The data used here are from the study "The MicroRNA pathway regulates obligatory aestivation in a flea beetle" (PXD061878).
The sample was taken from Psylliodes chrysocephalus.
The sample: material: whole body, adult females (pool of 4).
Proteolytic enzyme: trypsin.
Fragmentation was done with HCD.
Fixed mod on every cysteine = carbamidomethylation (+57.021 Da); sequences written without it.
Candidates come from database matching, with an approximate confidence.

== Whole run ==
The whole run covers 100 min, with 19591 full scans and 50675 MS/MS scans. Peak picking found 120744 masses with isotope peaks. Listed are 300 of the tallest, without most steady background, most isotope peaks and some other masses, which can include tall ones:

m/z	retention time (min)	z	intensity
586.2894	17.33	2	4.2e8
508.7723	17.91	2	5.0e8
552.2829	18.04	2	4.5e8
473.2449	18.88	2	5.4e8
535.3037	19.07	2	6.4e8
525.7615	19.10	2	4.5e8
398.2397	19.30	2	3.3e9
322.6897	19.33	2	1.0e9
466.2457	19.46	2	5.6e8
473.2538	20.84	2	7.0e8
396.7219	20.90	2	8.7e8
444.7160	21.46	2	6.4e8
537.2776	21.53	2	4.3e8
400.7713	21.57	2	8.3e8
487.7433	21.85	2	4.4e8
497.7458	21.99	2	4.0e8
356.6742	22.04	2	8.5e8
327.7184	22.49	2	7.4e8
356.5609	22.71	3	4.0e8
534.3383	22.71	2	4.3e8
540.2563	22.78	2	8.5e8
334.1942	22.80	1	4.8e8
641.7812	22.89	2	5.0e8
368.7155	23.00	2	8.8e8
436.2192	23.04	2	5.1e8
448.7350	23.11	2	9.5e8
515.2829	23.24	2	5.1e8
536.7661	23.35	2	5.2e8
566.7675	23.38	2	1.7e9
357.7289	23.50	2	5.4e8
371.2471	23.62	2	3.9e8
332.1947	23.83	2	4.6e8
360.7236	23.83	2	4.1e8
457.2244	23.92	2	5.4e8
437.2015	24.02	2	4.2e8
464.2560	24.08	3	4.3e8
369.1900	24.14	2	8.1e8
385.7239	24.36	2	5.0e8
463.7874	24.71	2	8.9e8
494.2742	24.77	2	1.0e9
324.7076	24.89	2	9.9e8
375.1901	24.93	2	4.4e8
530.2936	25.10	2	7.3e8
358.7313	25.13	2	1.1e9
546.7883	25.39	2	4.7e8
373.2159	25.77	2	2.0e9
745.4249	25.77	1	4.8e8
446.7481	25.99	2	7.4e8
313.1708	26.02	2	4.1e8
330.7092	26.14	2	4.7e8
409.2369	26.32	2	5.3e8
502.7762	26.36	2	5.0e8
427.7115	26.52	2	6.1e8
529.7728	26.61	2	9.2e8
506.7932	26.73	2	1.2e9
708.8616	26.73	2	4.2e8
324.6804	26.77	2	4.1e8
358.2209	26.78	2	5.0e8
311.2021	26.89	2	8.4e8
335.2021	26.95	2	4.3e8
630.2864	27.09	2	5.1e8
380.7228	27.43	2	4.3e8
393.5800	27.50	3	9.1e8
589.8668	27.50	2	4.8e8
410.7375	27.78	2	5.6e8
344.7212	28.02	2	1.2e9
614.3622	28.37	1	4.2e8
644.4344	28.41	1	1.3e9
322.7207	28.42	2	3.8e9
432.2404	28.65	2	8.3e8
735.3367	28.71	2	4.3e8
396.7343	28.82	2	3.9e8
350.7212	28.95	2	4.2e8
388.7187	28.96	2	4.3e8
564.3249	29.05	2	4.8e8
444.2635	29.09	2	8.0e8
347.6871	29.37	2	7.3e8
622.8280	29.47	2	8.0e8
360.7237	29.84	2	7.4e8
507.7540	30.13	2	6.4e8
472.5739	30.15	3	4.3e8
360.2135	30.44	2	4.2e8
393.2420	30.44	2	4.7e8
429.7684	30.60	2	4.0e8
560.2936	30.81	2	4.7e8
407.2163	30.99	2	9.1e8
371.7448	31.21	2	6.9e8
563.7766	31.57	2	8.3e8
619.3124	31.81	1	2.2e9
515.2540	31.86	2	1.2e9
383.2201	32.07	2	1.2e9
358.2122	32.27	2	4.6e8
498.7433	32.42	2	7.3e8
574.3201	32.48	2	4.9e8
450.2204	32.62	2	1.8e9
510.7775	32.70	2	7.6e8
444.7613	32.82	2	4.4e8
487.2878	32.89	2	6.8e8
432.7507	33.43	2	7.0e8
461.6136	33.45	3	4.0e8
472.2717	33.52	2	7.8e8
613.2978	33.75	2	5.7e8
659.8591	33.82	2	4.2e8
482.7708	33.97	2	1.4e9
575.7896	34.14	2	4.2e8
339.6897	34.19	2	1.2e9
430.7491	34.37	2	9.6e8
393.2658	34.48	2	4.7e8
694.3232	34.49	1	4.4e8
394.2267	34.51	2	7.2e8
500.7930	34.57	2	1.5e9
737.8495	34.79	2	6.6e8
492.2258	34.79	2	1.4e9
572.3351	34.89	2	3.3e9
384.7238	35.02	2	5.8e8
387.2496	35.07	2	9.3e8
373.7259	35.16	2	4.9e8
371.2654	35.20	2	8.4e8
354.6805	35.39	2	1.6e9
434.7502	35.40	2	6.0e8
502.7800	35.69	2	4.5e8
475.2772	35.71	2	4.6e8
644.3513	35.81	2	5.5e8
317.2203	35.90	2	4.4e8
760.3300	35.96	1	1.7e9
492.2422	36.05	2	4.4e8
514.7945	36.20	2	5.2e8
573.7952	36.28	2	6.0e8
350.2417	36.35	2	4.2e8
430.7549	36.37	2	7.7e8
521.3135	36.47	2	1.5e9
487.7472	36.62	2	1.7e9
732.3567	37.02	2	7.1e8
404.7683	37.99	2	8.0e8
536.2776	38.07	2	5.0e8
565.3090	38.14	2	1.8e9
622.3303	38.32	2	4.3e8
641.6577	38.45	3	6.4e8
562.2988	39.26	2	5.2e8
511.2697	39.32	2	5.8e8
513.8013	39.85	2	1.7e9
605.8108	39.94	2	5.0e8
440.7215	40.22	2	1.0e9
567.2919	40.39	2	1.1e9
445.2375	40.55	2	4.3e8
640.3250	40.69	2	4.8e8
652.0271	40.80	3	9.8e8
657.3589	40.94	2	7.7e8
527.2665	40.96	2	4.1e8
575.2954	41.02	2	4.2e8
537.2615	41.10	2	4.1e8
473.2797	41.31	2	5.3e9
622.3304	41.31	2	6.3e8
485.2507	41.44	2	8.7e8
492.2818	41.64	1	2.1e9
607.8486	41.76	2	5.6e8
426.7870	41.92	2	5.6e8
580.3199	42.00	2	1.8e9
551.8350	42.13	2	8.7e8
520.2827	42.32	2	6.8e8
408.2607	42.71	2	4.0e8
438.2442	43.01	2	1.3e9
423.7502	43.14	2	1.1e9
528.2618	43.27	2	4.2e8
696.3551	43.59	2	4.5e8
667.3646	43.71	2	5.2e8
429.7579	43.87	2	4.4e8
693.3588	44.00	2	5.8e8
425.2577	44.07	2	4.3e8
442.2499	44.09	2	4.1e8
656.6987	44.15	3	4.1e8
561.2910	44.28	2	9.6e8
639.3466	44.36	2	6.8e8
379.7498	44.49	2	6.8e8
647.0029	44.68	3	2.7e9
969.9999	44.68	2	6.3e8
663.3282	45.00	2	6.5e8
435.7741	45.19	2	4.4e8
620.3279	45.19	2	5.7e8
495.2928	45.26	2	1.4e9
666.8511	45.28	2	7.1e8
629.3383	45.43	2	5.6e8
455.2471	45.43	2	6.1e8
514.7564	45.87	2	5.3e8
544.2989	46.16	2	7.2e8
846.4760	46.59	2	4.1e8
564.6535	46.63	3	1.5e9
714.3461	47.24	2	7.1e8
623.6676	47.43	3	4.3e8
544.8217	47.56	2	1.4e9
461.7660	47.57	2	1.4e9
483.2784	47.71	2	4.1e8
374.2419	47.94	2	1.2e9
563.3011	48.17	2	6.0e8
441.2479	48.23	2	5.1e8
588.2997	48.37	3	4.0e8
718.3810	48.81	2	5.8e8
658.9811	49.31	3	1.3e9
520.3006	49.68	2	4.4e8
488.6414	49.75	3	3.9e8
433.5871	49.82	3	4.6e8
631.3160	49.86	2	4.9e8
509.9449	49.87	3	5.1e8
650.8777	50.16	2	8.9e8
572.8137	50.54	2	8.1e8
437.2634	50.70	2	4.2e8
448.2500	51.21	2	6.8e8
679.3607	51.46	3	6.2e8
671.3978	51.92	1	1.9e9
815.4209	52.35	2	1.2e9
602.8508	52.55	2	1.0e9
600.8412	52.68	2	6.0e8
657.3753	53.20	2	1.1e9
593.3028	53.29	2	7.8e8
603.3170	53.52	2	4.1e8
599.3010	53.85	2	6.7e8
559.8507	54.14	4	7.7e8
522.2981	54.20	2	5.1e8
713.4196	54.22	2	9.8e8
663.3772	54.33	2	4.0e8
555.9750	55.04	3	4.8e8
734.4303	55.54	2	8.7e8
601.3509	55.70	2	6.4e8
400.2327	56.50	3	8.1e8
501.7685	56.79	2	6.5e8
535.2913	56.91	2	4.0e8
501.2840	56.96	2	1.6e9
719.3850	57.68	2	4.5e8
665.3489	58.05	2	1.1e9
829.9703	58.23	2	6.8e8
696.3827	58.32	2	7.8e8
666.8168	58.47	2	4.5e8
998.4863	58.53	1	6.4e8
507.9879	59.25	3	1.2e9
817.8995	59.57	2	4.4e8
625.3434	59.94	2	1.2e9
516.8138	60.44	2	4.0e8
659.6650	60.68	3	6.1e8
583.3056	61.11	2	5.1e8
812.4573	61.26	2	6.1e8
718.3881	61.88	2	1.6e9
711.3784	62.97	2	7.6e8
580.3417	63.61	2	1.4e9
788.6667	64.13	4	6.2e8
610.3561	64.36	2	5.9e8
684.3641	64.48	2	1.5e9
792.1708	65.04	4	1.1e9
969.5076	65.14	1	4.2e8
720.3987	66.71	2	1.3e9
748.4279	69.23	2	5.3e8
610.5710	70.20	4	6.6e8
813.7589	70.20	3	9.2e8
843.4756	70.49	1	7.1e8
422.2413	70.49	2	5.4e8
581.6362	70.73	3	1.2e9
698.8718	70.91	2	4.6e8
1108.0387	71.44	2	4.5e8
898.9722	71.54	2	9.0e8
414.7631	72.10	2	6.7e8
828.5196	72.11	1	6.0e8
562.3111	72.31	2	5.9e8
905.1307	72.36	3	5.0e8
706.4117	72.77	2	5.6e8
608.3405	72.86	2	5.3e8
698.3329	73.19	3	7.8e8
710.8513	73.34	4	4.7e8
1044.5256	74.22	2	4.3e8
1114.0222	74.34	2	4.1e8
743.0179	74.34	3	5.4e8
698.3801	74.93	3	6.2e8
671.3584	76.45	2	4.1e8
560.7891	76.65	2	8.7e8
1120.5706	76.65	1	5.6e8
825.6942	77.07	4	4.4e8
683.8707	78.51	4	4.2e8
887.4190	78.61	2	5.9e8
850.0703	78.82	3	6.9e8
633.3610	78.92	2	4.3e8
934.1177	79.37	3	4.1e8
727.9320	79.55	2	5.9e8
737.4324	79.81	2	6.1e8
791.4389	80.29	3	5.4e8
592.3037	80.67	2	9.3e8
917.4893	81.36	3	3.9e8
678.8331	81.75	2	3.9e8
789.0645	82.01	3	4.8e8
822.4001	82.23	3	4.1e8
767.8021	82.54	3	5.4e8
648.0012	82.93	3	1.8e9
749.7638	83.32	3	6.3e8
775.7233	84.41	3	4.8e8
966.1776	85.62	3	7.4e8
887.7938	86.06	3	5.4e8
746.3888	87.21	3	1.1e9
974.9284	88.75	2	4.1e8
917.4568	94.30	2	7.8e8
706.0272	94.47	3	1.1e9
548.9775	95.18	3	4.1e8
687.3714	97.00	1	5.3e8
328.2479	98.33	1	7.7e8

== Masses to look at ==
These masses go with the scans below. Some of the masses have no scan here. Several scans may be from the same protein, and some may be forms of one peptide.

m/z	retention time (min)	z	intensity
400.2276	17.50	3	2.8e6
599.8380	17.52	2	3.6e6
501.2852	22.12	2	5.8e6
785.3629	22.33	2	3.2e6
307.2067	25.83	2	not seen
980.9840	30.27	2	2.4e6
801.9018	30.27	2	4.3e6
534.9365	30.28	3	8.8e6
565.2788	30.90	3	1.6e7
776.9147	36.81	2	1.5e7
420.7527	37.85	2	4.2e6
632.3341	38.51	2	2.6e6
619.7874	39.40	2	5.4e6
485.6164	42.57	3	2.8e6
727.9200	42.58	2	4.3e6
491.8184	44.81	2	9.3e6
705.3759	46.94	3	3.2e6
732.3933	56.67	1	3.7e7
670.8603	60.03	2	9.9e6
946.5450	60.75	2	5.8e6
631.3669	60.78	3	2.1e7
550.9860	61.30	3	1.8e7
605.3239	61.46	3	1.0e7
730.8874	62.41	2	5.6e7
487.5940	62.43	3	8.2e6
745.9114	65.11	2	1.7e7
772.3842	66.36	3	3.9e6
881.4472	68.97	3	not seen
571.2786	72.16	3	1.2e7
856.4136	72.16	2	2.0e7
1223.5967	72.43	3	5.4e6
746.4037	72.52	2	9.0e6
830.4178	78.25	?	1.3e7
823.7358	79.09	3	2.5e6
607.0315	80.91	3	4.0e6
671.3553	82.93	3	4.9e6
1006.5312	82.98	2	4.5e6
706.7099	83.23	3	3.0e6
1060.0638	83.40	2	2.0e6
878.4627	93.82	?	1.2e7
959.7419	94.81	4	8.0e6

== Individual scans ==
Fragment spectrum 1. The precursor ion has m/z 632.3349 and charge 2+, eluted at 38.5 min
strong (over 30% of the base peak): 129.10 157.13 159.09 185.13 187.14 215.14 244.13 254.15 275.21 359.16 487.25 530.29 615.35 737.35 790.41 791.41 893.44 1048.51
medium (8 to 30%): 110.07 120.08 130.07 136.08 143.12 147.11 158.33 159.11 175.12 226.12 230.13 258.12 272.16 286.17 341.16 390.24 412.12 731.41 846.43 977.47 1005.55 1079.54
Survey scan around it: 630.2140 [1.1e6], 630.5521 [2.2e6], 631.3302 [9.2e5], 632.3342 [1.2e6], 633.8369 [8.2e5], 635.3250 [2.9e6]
What each peak is:
  147.11 y1 +K
  737.35 y7
  893.44 y9 +GV
  1079.54 y11 +SV
  185.13 b2 +AL
  272.16 b3 +S
  129.10 y1-H2O
  254.15 b3-H2O
  157.13 a2
  226.12 SVG-H2O internal
  244.13 SVG internal
Ranked matches:
1. ALSVGVGTVMDSK: 90%

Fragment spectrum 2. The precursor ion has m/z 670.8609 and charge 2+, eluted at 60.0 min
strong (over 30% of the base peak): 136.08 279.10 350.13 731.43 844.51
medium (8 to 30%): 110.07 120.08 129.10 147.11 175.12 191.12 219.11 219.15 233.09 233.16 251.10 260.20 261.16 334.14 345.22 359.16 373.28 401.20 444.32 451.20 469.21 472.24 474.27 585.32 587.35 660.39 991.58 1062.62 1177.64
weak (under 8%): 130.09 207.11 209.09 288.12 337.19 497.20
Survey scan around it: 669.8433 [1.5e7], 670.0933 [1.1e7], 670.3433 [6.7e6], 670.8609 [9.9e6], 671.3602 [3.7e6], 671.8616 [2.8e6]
What each peak is:
  147.11 y1 +K
  260.20 y2 +I
  373.28 y3 +L
  444.32 y4 +A
  660.39 y6 +SE
  731.43 y7 +A
  844.51 y8 +L
  991.58 y9 +F
  1062.62 y10 +A
  1177.64 y11 +D
  279.10 b2 +YD
  350.13 b3 +A
  497.20 b4 +F
  129.10 y1-H2O
  130.09 y1-NH3
  251.10 a2
  469.21 a4
  191.12 AF-CO internal
  219.11 AF internal
  233.16 FL-CO internal
  261.16 FL internal
  288.12 ASE internal
  334.14 DAF internal
  359.16 ASEA internal
  401.20 LASE internal
  120.08 imm. F
  136.08 imm. Y
Ranked matches:
1. YDAFLASEALIK: 99%

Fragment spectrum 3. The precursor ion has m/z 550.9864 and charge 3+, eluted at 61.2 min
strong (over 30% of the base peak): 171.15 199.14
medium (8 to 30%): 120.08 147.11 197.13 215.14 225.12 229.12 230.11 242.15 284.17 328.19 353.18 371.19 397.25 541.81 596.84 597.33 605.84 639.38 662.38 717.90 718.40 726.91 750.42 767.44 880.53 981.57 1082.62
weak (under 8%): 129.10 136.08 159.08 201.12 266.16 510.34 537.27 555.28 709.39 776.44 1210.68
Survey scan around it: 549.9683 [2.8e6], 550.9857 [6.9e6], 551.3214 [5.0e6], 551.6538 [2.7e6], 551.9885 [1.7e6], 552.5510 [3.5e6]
What each peak is:
  147.11 y1 +K
  284.17 y2 +H
  397.25 y3 +L
  510.34 y4 +L
  639.38 y5 +E
  767.44 y6 +Q
  880.53 y7 +L
  981.57 y8 +T
  1082.62 y9 +T
  541.81 y9++
  1210.68 y10 +Q
  605.84 y10++
  662.38 y11++ +L
  726.91 y12++ +E
  776.44 y13++ +V
  199.14 b2 +VV
  328.19 b3 +E
  129.10 y1-H2O
  266.16 y2-H2O
  750.42 y6-NH3
  596.84 y10-H2O++
  597.33 y10-NH3++
  717.90 y12-H2O++
  718.40 y12-NH3++
  171.15 a2
  197.13 TL-H2O internal
  201.12 VE-CO internal
  215.14 TL internal
  229.12 VE internal
  230.11 QT internal
  242.15 LQ internal
  353.18 ELQ-H2O internal
  371.19 ELQ internal
Ranked matches:
1. VVELQTTLQELLHK: 99%

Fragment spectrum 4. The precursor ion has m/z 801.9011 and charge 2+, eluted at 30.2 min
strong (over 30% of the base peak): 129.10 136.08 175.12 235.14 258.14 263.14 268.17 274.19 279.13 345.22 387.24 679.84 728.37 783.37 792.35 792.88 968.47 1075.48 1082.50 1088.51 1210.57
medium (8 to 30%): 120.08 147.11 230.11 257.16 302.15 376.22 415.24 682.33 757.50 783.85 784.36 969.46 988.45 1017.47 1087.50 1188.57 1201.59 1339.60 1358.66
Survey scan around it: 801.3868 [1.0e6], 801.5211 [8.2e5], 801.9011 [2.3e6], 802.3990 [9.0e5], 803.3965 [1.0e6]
What each peak is:
  147.11 y1 +K
  376.22 y3 +TQ
  988.45 y8
  1075.48 y9 +S
  1188.57 y10 +L
  1358.66 y12 +GL
  679.84 y12++
  728.37 y13++ +P
  302.15 b3 +FPG
  415.24 b4 +L
  129.10 y1-H2O
  257.16 y2-H2O
  258.14 y2-NH3
  1210.57 b11-NH3
  387.24 a4
  268.17 PGL internal
  120.08 imm. F
Ranked matches:
1. FPGLLSHQESMTQK: 99%

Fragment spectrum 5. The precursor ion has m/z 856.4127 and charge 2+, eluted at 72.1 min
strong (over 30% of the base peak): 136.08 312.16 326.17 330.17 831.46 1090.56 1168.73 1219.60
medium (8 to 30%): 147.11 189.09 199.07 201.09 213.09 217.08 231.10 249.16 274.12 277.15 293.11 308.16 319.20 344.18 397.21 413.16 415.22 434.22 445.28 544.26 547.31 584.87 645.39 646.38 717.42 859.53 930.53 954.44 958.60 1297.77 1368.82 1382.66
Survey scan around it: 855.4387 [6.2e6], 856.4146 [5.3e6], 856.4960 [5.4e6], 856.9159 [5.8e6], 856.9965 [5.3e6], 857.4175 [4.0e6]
What each peak is:
  147.11 y1 +K
  319.20 y3 +TA
  434.22 y4 +D
  547.31 y5 +L
  646.38 y6 +V
  717.42 y7 +A
  831.46 y8 +N
  930.53 y9 +V
  1090.56 y10 +C
  1219.60 y11 +E
  1382.66 y12 +Y
  217.08 b2 +DT
  330.17 b3 +L
  199.07 b2-H2O
  312.16 b3-H2O
  189.09 a2
  249.16 LY-CO internal
  277.15 LY internal
  293.11 YE internal
  136.08 imm. Y
Ranked matches:
1. DTLYECVNAVLDTAK: 99%

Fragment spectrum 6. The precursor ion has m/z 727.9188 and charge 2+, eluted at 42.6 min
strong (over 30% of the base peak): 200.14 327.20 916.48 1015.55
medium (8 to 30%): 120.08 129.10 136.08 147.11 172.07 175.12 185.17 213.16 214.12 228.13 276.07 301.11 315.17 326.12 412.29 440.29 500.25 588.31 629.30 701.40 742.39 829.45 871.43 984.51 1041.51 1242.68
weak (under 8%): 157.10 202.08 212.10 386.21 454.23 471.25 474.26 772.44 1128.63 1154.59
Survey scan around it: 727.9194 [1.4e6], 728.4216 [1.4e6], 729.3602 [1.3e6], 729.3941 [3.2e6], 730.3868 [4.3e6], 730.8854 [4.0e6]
What each peak is:
  147.11 y1 +K
  474.26 y5
  588.31 y6 +N
  701.40 y7 +L
  829.45 y9 +GA
  916.48 y10 +S
  1015.55 y11 +V
  1128.63 y12 +I
  1242.68 y13 +N
  213.16 b2 +IV
  327.20 b3 +N
  440.29 b4 +I
  129.10 y1-H2O
  200.14 y2-H2O
  185.17 a2
  412.29 a4
  214.12 VN internal
  228.13 NI internal
  315.17 VSGA internal
Ranked matches:
1. IVNIVSGALNNAAAK: 99%

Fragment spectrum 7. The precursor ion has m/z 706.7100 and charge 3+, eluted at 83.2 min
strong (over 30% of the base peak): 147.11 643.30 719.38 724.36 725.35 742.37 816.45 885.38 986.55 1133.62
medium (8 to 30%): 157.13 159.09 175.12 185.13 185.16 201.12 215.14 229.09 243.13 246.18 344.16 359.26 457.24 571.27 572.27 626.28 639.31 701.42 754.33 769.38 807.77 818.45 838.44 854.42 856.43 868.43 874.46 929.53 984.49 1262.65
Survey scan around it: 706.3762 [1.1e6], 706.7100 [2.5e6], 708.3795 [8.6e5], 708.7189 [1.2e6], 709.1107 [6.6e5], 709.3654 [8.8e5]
What each peak is:
  147.11 y1 +K
  246.18 y2 +V
  359.26 y3 +L
  701.42 y6 +DNL
  816.45 y7 +D
  929.53 y8 +I
  986.55 y9 +G
  1133.62 y10 +F
  1262.65 y11 +E
  344.16 b3 +NTQ
  457.24 b4 +L
  572.27 b5 +D
  643.30 b6 +A
  742.37 b7 +V
  984.49 b9 +IE
  626.28 b6-NH3
  724.36 b7-H2O
  725.35 b7-NH3
  838.44 b8-NH3
  215.14 IE-CO internal
  243.13 IE internal
Ranked matches:
1. NTQLDAVIEFGIDDNLLVK via the M+1 peak: 99%

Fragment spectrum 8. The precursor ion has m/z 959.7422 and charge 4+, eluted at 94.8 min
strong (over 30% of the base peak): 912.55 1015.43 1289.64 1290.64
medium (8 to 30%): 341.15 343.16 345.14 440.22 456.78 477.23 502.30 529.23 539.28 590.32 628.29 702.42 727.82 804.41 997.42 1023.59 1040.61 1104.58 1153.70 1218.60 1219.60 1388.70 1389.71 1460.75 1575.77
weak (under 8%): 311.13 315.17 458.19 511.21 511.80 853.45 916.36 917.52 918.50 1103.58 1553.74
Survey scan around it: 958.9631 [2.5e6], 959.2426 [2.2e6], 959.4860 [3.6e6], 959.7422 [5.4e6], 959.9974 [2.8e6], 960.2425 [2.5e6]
What each peak is:
  502.30 y4
  702.42 y6 +TV
  912.55 y8 +PL
  456.78 y8++
  1040.61 y9 +Q
  1153.70 y10 +L
  916.36 b9
  1015.43 b10 +V
  1023.59 y9-NH3
  511.80 y9-H2O++
  311.13 b3-H2O
  997.42 b10-H2O
  315.17 SNI internal
  341.15 PEN internal
  343.16 ENV internal
  345.14 TEN internal
  539.28 PENVV internal
Ranked matches:
1. EAQGDATENVPENVVSNIENLTQDLLQPLTVNQIK via the M+2 peak: 55%

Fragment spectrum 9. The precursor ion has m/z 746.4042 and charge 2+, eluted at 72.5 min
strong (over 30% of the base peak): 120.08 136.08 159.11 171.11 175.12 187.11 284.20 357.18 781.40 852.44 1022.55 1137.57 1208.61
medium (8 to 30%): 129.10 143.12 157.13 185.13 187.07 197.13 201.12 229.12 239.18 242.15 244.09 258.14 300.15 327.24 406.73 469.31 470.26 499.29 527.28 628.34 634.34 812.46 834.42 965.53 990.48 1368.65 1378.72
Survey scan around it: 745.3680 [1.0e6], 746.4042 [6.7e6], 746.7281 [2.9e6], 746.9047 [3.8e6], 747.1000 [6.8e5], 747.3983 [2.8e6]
What each peak is:
  175.12 y1 +R
  634.34 y5
  781.40 y6 +F
  852.44 y7 +A
  965.53 y8 +L
  1022.55 y9 +G
  1137.57 y10 +N[Deamidated]
  1208.61 y11 +A
  1378.72 y13 +GI
  171.11 b2 +IG
  284.20 b3 +I
  470.26 b5 +AN[Deamidated]
  527.28 b6 +G
  143.12 a2
  499.29 a6
  157.13 IA-CO internal
  185.13 IA internal
  187.07 AN[Deamidated] internal
  242.15 GIA internal
  244.09 AN[Deamidated]G internal
  300.15 IAN[Deamidated] internal
  357.18 GIAN[Deamidated] internal
  120.08 imm. F
Ranked matches:
1. IGIAN[Deamidated]GLAFNTMLR: 99%

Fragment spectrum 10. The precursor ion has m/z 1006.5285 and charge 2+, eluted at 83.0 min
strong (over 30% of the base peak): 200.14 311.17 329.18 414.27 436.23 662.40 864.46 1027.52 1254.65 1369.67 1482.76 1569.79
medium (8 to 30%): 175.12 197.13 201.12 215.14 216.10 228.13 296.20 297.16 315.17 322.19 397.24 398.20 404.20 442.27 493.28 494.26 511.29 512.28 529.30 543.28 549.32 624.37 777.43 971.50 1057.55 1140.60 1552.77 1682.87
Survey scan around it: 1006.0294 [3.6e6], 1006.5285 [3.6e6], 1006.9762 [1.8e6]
What each peak is:
  175.12 y1 +R
  322.19 y2 +F
  436.23 y3 +N
  549.32 y4 +I
  662.40 y5 +L
  777.43 y6 +D
  864.46 y7 +S
  1027.52 y8 +Y
  1140.60 y9 +L
  1254.65 y10 +N
  1369.67 y11 +D
  1482.76 y12 +I
  1569.79 y13 +S
  1682.87 y14 +I
  215.14 b2 +LT
  329.18 b3 +N
  442.27 b4 +I
  529.30 b5 +S
  1552.77 y13-NH3
  197.13 b2-H2O
  311.17 b3-H2O
  511.29 b5-H2O
  624.37 b6-H2O
  414.27 a4
  200.14 NI-CO internal
  201.12 IS internal
  216.10 TN internal
  228.13 NI internal
  297.16 NIS-H2O internal
  315.17 NIS internal
Ranked matches:
1. LTNISIDNLYSDLINFR via the M+1 peak: 99%

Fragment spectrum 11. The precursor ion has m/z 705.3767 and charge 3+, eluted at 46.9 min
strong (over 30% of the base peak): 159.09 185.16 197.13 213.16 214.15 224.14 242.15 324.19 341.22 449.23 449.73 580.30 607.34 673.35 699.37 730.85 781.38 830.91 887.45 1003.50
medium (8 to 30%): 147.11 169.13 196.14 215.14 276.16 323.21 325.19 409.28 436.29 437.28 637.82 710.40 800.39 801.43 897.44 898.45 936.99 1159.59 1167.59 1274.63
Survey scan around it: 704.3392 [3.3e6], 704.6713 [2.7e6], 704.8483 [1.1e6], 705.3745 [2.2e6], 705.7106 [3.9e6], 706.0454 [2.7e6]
What each peak is:
  147.11 y1 +K
  276.16 y2 +E
  673.35 y6
  1003.50 y9 +SDK
  1159.59 y11 +GV
  580.30 y11++
  1274.63 y12 +D
  637.82 y12++
  730.85 y13++ +W
  781.38 y14++ +T
  830.91 y15++ +V
  887.45 y16++ +I
  936.99 y17++ +V
  242.15 b2 +QL
  341.22 b3 +V
  224.14 b2-H2O
  323.21 b3-H2O
  324.19 b3-NH3
  436.29 b4-H2O
  437.28 b4-NH3
  214.15 a2
  699.37 p-H2O+++
  185.16 LV-CO internal
  213.16 LV internal
  159.09 imm. W
Ranked matches:
1. QLVIVTWDGVSDKPSNVEK: 99%

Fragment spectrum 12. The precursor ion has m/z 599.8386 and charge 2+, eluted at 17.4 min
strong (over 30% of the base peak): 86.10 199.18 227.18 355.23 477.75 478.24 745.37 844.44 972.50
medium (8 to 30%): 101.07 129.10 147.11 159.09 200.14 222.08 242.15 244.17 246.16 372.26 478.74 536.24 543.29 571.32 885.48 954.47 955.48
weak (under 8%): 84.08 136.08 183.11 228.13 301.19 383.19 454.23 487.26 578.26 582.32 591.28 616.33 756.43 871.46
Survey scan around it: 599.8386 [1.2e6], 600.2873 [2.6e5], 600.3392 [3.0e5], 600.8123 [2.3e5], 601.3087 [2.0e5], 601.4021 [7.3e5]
What each peak is:
  147.11 y1 +K
  244.17 y2 +P
  372.26 y3 +K
  616.33 y5 +ED
  745.37 y6 +E
  844.44 y7 +V
  972.50 y8 +Q
  543.29 y9++ +I
  227.18 b2 +LI
  355.23 b3 +Q
  129.10 y1-H2O
  955.48 y8-NH3
  477.75 y8-H2O++
  478.24 y8-NH3++
  199.18 a2
  200.14 QV-CO internal
  228.13 QV internal
  242.15 IQ internal
  84.08 imm. K-NH3
  86.10 imm. L/I
  101.07 imm. Q
Ranked matches:
1. LIQVEEDKPK: 99%

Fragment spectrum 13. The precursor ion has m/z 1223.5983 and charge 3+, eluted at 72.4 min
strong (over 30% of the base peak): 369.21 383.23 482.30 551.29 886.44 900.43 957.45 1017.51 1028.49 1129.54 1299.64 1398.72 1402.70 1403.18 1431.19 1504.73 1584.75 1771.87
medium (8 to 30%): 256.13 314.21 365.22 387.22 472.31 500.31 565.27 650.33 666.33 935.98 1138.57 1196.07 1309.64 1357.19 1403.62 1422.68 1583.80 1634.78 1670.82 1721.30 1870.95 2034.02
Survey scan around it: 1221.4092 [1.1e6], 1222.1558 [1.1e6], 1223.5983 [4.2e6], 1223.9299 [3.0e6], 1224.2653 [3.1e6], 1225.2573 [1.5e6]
What each peak is:
  551.29 y5
  666.33 y6 +D
  900.43 y8 +PH
  957.45 y9 +G
  1028.49 y10 +A
  1129.54 y11 +T
  565.27 y11++
  1299.64 y13 +GI
  650.33 y13++
  1398.72 y14 +V
  1583.80 y16 +GQ
  1670.82 y17 +S
  1771.87 y18 +T
  886.44 y18++
  1870.95 y19 +V
  935.98 y19++
  2034.02 y20 +Y
  1017.51 y20++
  1138.57 y22++ +EL
  1196.07 y23++ +D
  1309.64 y25++ +NL
  1431.19 y28++ +GGE
  1504.73 y29++ +F
  1584.75 y30++ +C
  1721.30 y33++ +SSV
  314.21 b3 +IIS
  500.31 b5 +SV
  1634.78 b15
  1422.68 y28-NH3++
  383.23 b4-H2O
  482.30 b5-H2O
  472.31 a5
  387.22 ISSV internal
Ranked matches:
1. IISSVCFGGENLDELYVTSGQVGITAGPHDGATFR via the M+1 peak: 99%

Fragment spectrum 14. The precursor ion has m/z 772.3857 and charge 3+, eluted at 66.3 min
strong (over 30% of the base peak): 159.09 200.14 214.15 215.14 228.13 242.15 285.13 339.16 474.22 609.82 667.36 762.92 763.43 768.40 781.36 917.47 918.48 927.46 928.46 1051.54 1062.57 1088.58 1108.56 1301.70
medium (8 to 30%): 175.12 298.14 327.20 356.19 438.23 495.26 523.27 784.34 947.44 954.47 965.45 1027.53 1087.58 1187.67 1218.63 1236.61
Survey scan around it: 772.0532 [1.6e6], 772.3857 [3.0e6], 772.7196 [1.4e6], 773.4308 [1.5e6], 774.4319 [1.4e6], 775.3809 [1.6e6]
What each peak is:
  175.12 y1 +R
  667.36 y5
  768.40 y6 +T
  954.47 y7 +W
  1051.54 y8 +P
  1108.56 y9 +G
  1236.61 y10 +Q
  781.36 b6
  965.45 b8 +PS
  947.44 b8-H2O
  474.22 b8-H2O++
  159.09 imm. W
Ranked matches:
1. LWHTENPSIQGPWTPFTFR via the M+1 peak: 99%

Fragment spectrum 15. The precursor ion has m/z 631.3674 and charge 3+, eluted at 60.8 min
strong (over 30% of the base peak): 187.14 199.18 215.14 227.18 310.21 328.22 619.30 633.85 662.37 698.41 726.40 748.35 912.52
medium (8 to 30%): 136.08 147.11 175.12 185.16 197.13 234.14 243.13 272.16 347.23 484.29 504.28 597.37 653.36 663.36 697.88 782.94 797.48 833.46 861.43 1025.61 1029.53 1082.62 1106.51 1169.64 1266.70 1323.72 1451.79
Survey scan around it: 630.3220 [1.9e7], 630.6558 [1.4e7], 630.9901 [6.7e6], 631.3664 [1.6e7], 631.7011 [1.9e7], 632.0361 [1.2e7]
What each peak is:
  147.11 y1 +K
  234.14 y2 +S
  347.23 y3 +L
  484.29 y4 +H
  597.37 y5 +L
  698.41 y6 +T
  797.48 y7 +V
  912.52 y8 +D
  1082.62 y10 +GL
  1169.64 y11 +S
  1266.70 y12 +P
  633.85 y12++
  1323.72 y13 +G
  662.37 y13++
  697.88 y14++ +A
  1451.79 y15 +G
  726.40 y15++
  782.94 y16++ +I
  833.46 y17++ +T
  227.18 b2 +IL
  328.22 b3 +T
  653.36 y13-H2O++
  310.21 b3-H2O
  199.18 a2
  187.14 LT-CO internal
  197.13 LT-H2O internal
  215.14 LT internal
  272.16 TIG internal
Ranked matches:
1. ILTIGAGPSGLDVTLHLSK: 99%
Looks chimeric with: AKLEQTLDELEDSLER (3+), giving y1 175.12, y4 504.28, y5 619.30, y6 748.35, y7 861.43

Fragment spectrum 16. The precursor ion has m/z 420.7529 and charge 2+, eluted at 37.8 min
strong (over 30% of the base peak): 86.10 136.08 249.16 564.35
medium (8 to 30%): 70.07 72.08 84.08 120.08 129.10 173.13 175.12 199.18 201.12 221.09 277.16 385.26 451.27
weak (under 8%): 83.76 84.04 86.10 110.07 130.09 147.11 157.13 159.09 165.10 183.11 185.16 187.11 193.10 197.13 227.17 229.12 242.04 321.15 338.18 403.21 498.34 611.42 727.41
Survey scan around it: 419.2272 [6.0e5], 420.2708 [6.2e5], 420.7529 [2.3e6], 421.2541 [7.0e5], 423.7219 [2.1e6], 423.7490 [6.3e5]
What each peak is:
  147.11 y1 +K
  727.41 y6
  201.12 b2 +LS
  338.18 b3 +H
  451.27 b4 +L
  129.10 y1-H2O
  130.09 y1-NH3
  183.11 b2-H2O
  173.13 a2
  84.08 imm. K-NH3
  86.10 imm. L/I
  110.07 imm. H
Ranked matches:
1. LSHLRSK: 60%

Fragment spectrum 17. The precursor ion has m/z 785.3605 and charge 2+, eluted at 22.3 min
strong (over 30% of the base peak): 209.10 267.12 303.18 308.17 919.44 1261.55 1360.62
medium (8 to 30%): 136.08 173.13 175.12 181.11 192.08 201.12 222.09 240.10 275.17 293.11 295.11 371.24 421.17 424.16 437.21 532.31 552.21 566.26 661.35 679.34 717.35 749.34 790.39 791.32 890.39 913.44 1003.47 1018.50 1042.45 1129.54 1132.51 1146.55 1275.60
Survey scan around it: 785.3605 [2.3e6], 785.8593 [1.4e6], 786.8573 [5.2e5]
What each peak is:
  275.17 y2 +QK
  532.31 y5 +GTV
  661.35 y6 +E
  790.39 y7 +E
  919.44 y8 +E
  1018.50 y9 +V
  1146.55 y10 +Q
  1275.60 y11 +E
  295.11 b2 +MY
  424.16 b3 +E
  552.21 b4 +Q
  1129.54 y10-NH3
  267.12 a2
  421.17 YEQ internal
  136.08 imm. Y
Ranked matches:
1. MYEQVEEEGTVQK: 99%
Looks chimeric with: AHVEELVEDEDQR (2+), giving y1 175.12, b2 209.10, y2 303.18, b3 308.17, b4 437.21, b5 566.26, b6 679.34, y6 791.32, y7 890.39, y8 1003.47, y9 1132.51, y10 1261.55, y11 1360.62

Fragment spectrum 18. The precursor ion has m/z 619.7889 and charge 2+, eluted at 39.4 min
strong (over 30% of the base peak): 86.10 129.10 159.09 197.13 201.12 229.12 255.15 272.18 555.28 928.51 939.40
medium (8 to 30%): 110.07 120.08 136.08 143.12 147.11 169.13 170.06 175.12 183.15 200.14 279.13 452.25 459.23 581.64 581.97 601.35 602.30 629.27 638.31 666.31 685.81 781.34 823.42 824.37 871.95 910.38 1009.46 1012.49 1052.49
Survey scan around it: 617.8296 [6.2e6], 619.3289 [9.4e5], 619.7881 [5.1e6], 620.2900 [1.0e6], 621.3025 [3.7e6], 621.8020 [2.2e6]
What each peak is:
  175.12 y1 +R
  781.34 y7
  910.38 y8 +E
  1009.46 y9 +V
  229.12 b2 +DI
  201.12 a2
  86.10 imm. L/I
  120.08 imm. F
Ranked matches:
1. DIVEADDFSAR via the M+1 peak: 65%

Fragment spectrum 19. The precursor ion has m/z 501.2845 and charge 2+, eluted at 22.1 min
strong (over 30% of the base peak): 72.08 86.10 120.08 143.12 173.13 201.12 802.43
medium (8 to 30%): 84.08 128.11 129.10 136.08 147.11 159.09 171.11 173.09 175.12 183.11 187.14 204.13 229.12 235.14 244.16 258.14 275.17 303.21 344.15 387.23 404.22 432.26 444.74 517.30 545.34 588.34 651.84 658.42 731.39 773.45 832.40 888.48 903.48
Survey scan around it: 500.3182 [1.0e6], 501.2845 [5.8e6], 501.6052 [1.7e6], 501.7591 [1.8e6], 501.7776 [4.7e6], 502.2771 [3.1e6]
What each peak is:
  175.12 y1 +R
  303.21 y2 +K
  432.26 y3 +E
  545.34 y4 +L
  658.42 y5 +L
  773.45 y6 +D
  387.23 y6++
  888.48 y7 +D
  444.74 y7++
  229.12 b2 +LD
  344.15 b3 +D
  201.12 a2
  84.08 imm. K-NH3
  86.10 imm. L/I
Ranked matches:
1. LDDLLEKR: 80%
2. IDDLIEKR: 15%
The I/L forms fit the peaks equally well.
Looks chimeric with: VTADVIEAGK (2+), giving y1 147.11, y2 204.13, y3 275.17, y4 404.22, y5 517.30, y7 731.39, y8 802.43, y9 903.48

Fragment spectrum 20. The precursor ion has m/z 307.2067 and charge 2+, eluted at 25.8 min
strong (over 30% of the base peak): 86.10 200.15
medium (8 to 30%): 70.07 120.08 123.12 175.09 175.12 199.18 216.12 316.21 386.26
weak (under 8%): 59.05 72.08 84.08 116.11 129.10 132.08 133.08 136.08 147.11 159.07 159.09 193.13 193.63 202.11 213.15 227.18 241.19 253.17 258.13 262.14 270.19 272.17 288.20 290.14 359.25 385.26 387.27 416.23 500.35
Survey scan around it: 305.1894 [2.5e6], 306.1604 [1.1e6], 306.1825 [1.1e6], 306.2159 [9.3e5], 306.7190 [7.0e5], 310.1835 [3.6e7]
What each peak is: no ion series assigned
Ranked matches: unidentified

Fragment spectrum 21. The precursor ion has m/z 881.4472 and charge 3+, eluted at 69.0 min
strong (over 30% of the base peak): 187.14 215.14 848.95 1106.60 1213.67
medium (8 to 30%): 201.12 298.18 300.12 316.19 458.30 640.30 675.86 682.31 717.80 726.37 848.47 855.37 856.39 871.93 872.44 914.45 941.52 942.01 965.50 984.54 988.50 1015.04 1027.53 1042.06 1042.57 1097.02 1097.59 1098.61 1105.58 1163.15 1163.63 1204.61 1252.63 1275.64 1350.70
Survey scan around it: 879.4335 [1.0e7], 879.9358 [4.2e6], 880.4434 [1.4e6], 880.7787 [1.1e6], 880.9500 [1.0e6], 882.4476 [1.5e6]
What each peak is: no ion series assigned
Ranked matches: unassigned

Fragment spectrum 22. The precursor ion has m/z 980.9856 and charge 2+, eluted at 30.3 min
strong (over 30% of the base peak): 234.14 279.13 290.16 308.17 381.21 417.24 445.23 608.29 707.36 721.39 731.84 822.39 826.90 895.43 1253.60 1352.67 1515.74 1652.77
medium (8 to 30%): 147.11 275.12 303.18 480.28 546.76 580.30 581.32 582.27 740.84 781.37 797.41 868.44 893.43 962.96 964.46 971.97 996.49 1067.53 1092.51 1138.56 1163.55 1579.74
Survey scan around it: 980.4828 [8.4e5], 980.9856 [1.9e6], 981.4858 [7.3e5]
What each peak is:
  147.11 y1 +K
  234.14 y2 +S
  381.21 y3 +F
  480.28 y4 +V
  581.32 y5 +T
  797.41 y7 +SE
  868.44 y8 +A
  996.49 y9 +Q
  1067.53 y10 +A
  1138.56 y11 +A
  1253.60 y12 +D
  1352.67 y13 +V
  1515.74 y14 +Y
  1652.77 y15 +H
  826.90 y15++
  895.43 y16++ +H
  308.17 b3 +GIH
  445.23 b4 +H
  608.29 b5 +Y
  707.36 b6 +V
  822.39 b7 +D
  893.43 b8 +A
  964.46 b9 +A
  1092.51 b10 +Q
  546.76 b10++
  1163.55 b11 +A
  582.27 b11++
  740.84 b14++ +SET
  1579.74 b15 +V
  290.16 b3-H2O
  731.84 b14-H2O++
  781.37 b15-H2O++
  417.24 a4
  580.30 a5
  971.97 p-NH3++
  275.12 HH internal
Ranked matches:
1. GIHHYVDAAQASETVFSK via the M+1 peak: 99%

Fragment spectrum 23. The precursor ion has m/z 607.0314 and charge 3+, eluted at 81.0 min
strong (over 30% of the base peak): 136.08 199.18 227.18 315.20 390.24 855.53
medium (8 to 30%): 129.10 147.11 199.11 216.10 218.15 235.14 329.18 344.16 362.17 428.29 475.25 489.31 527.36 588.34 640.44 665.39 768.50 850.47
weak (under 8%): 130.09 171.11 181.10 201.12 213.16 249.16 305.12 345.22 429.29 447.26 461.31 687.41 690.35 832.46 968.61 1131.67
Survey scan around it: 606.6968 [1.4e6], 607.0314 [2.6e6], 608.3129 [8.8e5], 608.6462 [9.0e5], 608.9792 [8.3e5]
What each peak is: no ion series assigned
Ranked matches: no peptide assigned

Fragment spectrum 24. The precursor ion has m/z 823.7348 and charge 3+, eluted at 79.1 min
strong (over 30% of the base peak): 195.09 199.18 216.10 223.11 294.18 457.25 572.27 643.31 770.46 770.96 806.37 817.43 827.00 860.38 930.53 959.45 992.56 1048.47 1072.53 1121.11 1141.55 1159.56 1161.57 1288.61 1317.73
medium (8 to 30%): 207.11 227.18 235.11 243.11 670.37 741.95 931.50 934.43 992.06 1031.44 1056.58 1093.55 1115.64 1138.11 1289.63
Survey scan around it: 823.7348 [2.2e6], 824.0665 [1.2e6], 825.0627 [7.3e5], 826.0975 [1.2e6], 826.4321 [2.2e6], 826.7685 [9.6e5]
What each peak is:
  294.18 y2 +FK
  457.25 y3 +Y
  572.27 y4 +D
  643.31 y5 +A
  806.37 y6 +Y
  934.43 y7 +Q
  1048.47 y8 +N
  1161.57 y9 +L
  860.38 b7
  959.45 b8 +V
  1072.53 b9 +L
  1159.56 b10 +S
  1031.44 y8-NH3
  1141.55 b10-H2O
  1288.61 b11-H2O
  223.11 a2
  207.11 SF-CO internal
  235.11 SF internal
  243.11 NQ internal
Ranked matches:
1. SYLTHEEVLSFLNQYADYFK via the M+2 peak: 99%

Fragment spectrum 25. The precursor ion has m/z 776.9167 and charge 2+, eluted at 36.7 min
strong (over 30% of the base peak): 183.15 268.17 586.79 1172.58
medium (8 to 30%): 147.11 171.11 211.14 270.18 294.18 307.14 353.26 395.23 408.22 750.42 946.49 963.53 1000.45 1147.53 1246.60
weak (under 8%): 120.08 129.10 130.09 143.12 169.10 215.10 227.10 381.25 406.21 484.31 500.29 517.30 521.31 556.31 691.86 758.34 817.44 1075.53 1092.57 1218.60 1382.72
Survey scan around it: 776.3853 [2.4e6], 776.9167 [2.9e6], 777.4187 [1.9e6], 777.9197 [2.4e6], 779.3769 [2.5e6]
What each peak is:
  147.11 y1 +K
  517.30 y5
  817.44 y8 +NSV
  946.49 y9 +E
  1075.53 y10 +E
  1172.58 y11 +P
  586.79 y11++
  1382.72 y13 +PI
  691.86 y13++
  171.11 b2 +VA
  268.17 b3 +P
  381.25 b4 +I
  129.10 y1-H2O
  130.09 y1-NH3
  1218.60 b12-H2O
  143.12 a2
  353.26 a4
  169.10 AP internal
  183.15 PI-CO internal
  211.14 PI internal
  227.10 PE internal
Ranked matches:
1. VAPIPEENSVAEGIK: 99%

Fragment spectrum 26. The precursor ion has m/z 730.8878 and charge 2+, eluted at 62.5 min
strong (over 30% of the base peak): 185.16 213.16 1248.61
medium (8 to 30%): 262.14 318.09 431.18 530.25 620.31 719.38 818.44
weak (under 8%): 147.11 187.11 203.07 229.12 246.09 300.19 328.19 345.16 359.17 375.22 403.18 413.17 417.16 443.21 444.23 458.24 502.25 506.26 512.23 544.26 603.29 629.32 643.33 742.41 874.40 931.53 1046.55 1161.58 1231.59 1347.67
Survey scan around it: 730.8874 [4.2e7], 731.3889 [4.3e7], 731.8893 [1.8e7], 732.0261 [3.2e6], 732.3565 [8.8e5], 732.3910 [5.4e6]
What each peak is:
  147.11 y1 +K
  262.14 y2 +D
  375.22 y3 +I
  506.26 y4 +M
  620.31 y5 +N
  719.38 y6 +V
  818.44 y7 +V
  931.53 y8 +L
  1046.55 y9 +D
  1161.58 y10 +D
  1248.61 y11 +S
  1347.67 y12 +V
  213.16 b2 +LV
  300.19 b3 +S
  530.25 b5 +DD
  643.33 b6 +L
  603.29 y5-NH3
  1231.59 y11-NH3
  512.23 b5-H2O
  185.16 a2
  502.25 a5
  187.11 VS internal
  203.07 SD internal
  229.12 DL internal
  246.09 NM internal
  318.09 SDD internal
  328.19 DLV internal
  345.16 VNM internal
  359.17 NMI internal
  417.16 VSDD internal
  431.18 SDDL internal
  443.21 DDLV internal
  444.23 VVNM internal
  458.24 VNMI internal
Ranked matches:
1. LVSDDLVVNMIDK: 99%

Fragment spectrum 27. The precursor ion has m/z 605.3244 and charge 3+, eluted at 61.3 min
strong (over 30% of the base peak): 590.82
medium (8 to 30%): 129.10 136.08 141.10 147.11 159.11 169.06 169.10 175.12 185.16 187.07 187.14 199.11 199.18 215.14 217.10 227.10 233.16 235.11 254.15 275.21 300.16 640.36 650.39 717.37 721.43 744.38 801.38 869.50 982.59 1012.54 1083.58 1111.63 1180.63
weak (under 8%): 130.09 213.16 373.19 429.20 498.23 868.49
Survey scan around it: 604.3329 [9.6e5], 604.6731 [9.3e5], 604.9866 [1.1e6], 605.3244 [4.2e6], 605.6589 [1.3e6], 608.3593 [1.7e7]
What each peak is:
  147.11 y1 +K
  275.21 y2 +K
  650.39 y5 +FID
  721.43 y6 +A
  1012.54 y8 +YQ
  1083.58 y9 +A
  1180.63 y10 +P
  590.82 y10++
  640.36 y11++ +V
  187.07 b2 +EG
  300.16 b3 +L
  129.10 y1-H2O
  130.09 y1-NH3
  169.06 b2-H2O
  141.10 PA-CO internal
  169.10 PA internal
  217.10 FS-H2O internal
  235.11 FS internal
  136.08 imm. Y
Ranked matches:
1. EGLFSVPAYQAFIDKK via the M+1 peak: 90%

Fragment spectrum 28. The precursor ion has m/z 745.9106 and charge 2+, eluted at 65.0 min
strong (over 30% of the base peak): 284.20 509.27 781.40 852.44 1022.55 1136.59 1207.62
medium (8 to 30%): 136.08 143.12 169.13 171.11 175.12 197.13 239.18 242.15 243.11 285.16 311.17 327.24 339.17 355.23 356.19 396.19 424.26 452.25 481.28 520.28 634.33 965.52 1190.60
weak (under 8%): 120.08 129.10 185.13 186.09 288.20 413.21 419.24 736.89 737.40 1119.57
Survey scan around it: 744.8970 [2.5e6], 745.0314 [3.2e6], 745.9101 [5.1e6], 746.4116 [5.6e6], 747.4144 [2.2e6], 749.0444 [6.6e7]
Relative to scan 9, this peptide measures about 0.99 Da lighter. The peaks in common include scan 9's b2, b3, y1, y5, y6, y7, y8 and y9. Moved by the same mass: scan 9's y10 to 1136.59, y11 to 1207.62.
What each peak is:
  175.12 y1 +R
  288.20 y2 +L
  419.24 y3 +M
  634.33 y5 +NT
  781.40 y6 +F
  852.44 y7 +A
  965.52 y8 +L
  1022.55 y9 +G
  1136.59 y10 +N
  1207.62 y11 +A
  171.11 b2 +IG
  284.20 b3 +I
  355.23 b4 +A
  1119.57 y10-NH3
  1190.60 y11-NH3
  452.25 b5-NH3
  509.27 b6-NH3
  143.12 a2
  327.24 a4
  737.40 p-NH3++
  185.13 IA internal
  186.09 AN internal
  242.15 GIA internal
  243.11 ANG internal
  285.16 NGL internal
  356.19 GIAN internal
  120.08 imm. F
Ranked matches:
1. IGIANGLAFNTMLR: 99%

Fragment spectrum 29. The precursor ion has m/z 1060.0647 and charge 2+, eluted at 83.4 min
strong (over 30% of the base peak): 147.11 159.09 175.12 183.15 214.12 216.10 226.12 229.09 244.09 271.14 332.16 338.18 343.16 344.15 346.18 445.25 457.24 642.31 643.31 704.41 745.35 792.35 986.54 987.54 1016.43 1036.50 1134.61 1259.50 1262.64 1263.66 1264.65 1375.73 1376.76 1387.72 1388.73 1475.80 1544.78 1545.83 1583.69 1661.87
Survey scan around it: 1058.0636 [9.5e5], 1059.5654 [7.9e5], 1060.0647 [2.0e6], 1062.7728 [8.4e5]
What each peak is:
  147.11 y1 +K
  986.54 y9
  1262.64 y11 +EF
  1375.73 y12 +I
  1545.83 y14 +AV
  216.10 b2 +NT
  344.15 b3 +Q
  457.24 b4 +L
  643.31 b6 +DA
  343.16 DNL internal
  987.54 y9 13C
Ranked matches:
1. NTQLDAVIEFGIDDNLLVK via the M+2 peak: 98%

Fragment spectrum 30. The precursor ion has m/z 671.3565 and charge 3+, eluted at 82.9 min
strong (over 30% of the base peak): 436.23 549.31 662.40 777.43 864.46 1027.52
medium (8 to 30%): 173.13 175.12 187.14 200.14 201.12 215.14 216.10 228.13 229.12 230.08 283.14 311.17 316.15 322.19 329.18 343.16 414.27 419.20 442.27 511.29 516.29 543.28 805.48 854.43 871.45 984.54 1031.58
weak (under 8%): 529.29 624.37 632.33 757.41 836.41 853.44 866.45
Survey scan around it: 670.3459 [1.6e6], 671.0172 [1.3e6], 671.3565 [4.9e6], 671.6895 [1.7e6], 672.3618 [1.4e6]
What each peak is:
  175.12 y1 +R
  322.19 y2 +F
  436.23 y3 +N
  549.31 y4 +I
  662.40 y5 +L
  777.43 y6 +D
  864.46 y7 +S
  1027.52 y8 +Y
  215.14 b2 +LT
  329.18 b3 +N
  442.27 b4 +I
  529.29 b5 +S
  757.41 b7 +ID
  871.45 b8 +N
  984.54 b9 +L
  419.20 y3-NH3
  311.17 b3-H2O
  511.29 b5-H2O
  624.37 b6-H2O
  853.44 b8-H2O
  854.43 b8-NH3
  187.14 a2
  414.27 a4
  173.13 IS-CO internal
  200.14 NI-CO internal
  201.12 IS internal
  216.10 TN internal
  228.13 NI internal
  229.12 ID internal
  230.08 DN internal
  316.15 SID internal
  343.16 IDN internal
Ranked matches:
1. LTNISIDNLYSDLINFR via the M+1 peak: 99%

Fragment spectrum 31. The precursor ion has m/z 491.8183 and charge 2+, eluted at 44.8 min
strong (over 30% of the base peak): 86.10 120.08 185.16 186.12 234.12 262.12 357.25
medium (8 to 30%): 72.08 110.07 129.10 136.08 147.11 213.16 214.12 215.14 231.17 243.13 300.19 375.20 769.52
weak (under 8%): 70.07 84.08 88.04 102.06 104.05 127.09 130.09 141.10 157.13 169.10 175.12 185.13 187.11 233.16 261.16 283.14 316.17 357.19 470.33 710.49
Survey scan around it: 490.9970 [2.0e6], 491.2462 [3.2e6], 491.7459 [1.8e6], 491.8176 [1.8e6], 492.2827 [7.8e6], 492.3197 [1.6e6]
What each peak is:
  147.11 y1 +K
  357.25 y3 +PI
  470.33 y4 +I
  769.52 y7 +SVI
  214.12 b2 +NV
  129.10 y1-H2O
  130.09 y1-NH3
  283.14 b3-H2O
  186.12 a2
  169.10 VS-H2O internal
  185.16 VI-CO internal
  187.11 VS internal
  213.16 VI internal
  300.19 SVI internal
  70.07 imm. P
  72.08 imm. V
  84.08 imm. K-NH3
  86.10 imm. L/I
Ranked matches:
1. NVSVIIPIK: 99%

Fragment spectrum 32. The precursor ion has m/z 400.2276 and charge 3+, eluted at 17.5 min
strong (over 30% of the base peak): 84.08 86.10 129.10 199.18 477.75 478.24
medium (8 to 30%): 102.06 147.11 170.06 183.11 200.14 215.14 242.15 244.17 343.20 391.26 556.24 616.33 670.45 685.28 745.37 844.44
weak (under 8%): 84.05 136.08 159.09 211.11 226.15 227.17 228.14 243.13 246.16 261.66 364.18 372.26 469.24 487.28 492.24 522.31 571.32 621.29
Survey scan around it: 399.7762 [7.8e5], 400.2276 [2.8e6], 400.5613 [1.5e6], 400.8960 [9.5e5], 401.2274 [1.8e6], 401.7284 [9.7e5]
The same neutral mass as scan 12, at another charge and at about the same time. Recurring here: scan 12's b2, y1, y2, y3, y5, y6 and y7.
What each peak is:
  147.11 y1 +K
  244.17 y2 +P
  372.26 y3 +K
  487.28 y4 +D
  616.33 y5 +E
  745.37 y6 +E
  844.44 y7 +V
  227.17 b2 +LI
  129.10 y1-H2O
  226.15 y2-H2O
  364.18 y6-H2O++
  477.75 y8-H2O++
  478.24 y8-NH3++
  199.18 a2
  200.14 QV-CO internal
  228.14 QV internal
  242.15 IQ internal
  84.05 imm. E-H2O
  84.08 imm. K-NH3
  86.10 imm. L/I
  102.06 imm. E
Ranked matches:
1. LIQVEEDKPK: 99%

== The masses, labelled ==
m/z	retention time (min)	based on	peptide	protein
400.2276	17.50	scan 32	LIQVEEDKPK	Regucalcin (A0A9P0CTA7)
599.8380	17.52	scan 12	LIQVEEDKPK	Regucalcin (A0A9P0CTA7)
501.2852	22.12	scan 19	LDDLLEKR (I or L uncertain)	Ak2
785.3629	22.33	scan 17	MYEQVEEEGTVQK	Glutathione synthetase (A0A9P0D8A1)
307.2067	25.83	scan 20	unknown	-
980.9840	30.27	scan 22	GIHHYVDAAQASETVFSK via the M+1 peak	Ak2
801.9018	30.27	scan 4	FPGLLSHQESMTQK	Large ribosomal subunit protein uL1 (A0A9P0GC22)
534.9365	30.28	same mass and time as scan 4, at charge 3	FPGLLSHQESMTQK	Large ribosomal subunit protein uL1 (A0A9P0GC22)
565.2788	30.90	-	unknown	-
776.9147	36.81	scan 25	VAPIPEENSVAEGIK	Ak2
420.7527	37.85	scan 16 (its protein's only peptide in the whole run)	LSHLRSK (uncertain)	ribonuclease III (A0A9P0CMU3), if the peptide is right (rests on one peptide)
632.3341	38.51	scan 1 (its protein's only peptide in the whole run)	ALSVGVGTVMDSK	Glucosamine-6-phosphate isomerase (A0A9P0CQ95) (rests on one peptide)
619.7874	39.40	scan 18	DIVEADDFSAR via the M+1 peak (uncertain)	Glutathione synthetase (A0A9P0D8A1), if the peptide is right
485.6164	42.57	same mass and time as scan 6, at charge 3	IVNIVSGALNNAAAK	serine--tRNA ligase (A0A9P0CKZ0)
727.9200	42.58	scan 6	IVNIVSGALNNAAAK	serine--tRNA ligase (A0A9P0CKZ0)
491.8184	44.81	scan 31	NVSVIIPIK	Regucalcin (A0A9P0CTA7)
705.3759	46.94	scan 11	QLVIVTWDGVSDKPSNVEK	Regucalcin (A0A9P0CTA7)
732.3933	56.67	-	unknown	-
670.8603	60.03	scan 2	YDAFLASEALIK	Large ribosomal subunit protein uL1 (A0A9P0GC22)
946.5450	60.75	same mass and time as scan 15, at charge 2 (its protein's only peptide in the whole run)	ILTIGAGPSGLDVTLHLSK	Flavin-containing monooxygenase (A0A9P0CP88) (rests on one peptide)
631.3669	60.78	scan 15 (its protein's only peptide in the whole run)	ILTIGAGPSGLDVTLHLSK	Flavin-containing monooxygenase (A0A9P0CP88) (rests on one peptide)
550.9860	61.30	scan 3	VVELQTTLQELLHK	Glutathione synthetase (A0A9P0D8A1)
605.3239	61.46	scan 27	EGLFSVPAYQAFIDKK via the M+1 peak	Carboxylic ester hydrolase (A0A9P0GKW7)
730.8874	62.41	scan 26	LVSDDLVVNMIDK	Ak2
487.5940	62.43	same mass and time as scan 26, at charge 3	LVSDDLVVNMIDK	Ak2
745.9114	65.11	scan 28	IGIANGLAFNTMLR	Regucalcin (A0A9P0CTA7)
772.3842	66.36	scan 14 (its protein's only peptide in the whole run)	LWHTENPSIQGPWTPFTFR via the M+1 peak	Large ribosomal subunit protein mL43 (A0A9P0GCD0) (rests on one peptide)
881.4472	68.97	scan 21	unknown	-
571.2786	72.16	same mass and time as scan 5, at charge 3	DTLYECVNAVLDTAK	Large ribosomal subunit protein uL1 (A0A9P0GC22)
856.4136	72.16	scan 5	DTLYECVNAVLDTAK	Large ribosomal subunit protein uL1 (A0A9P0GC22)
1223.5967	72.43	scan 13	IISSVCFGGENLDELYVTSGQVGITAGPHDGATFR via the M+1 peak	Regucalcin (A0A9P0CTA7)
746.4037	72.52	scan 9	IGIAN[Deamidated]GLAFNTMLR	Regucalcin (A0A9P0CTA7)
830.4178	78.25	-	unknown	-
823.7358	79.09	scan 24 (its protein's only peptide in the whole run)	SYLTHEEVLSFLNQYADYFK via the M+2 peak	Flavin-containing monooxygenase (A0A9P0CP88) (rests on one peptide)
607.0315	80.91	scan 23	unknown	-
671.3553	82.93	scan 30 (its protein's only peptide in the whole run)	LTNISIDNLYSDLINFR via the M+1 peak	Flavin-containing monooxygenase (A0A9P0CP88) (rests on one peptide)
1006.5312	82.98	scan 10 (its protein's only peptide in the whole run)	LTNISIDNLYSDLINFR via the M+1 peak	Flavin-containing monooxygenase (A0A9P0CP88) (rests on one peptide)
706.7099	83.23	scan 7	NTQLDAVIEFGIDDNLLVK via the M+1 peak	Ak2
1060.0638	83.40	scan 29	NTQLDAVIEFGIDDNLLVK via the M+2 peak	Ak2
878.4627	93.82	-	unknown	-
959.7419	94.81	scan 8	EAQGDATENVPENVVSNIENLTQDLLQPLTVNQIK via the M+2 peak (uncertain)	serine--tRNA ligase (A0A9P0CKZ0), if the peptide is right

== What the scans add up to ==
- Scans 2, 4 and 5: 3 peptides of Large ribosomal subunit protein uL1 (PSYICH_LOCUS5206, A0A9P0GC22). These scans cover residues 8-22, 107-118 and 134-147 of its 217 residues.
- Scans 3 and 17: 2 peptides of Glutathione synthetase (PSYICH_LOCUS11748, A0A9P0D8A1). These scans cover residues 70-83 and 111-123 of its 482 residues. Scan 18 may belong here too.
- Scans 7, 19, 22, 25, 26 and 29: 5 peptides of Adenylate kinase (Ak2, A0A9P0CNT8). These scans cover residues 9-23, 79-91, 117-143 and 211-228 of its 244 residues.
- Scans 9, 11, 12, 13, 28, 31 and 32: 5 peptides of Regucalcin (PSYICH_LOCUS7004, A0A9P0CTA7). These scans cover residues 55-63, 76-104, 155-168 and 252-286 of its 302 residues.
- Scans 10, 15, 24 and 30: 3 peptides of Flavin-containing monooxygenase (PSYICH_LOCUS2990, A0A9P0CP88). These scans cover residues 84-103, 187-205 and 386-402 of its 418 residues.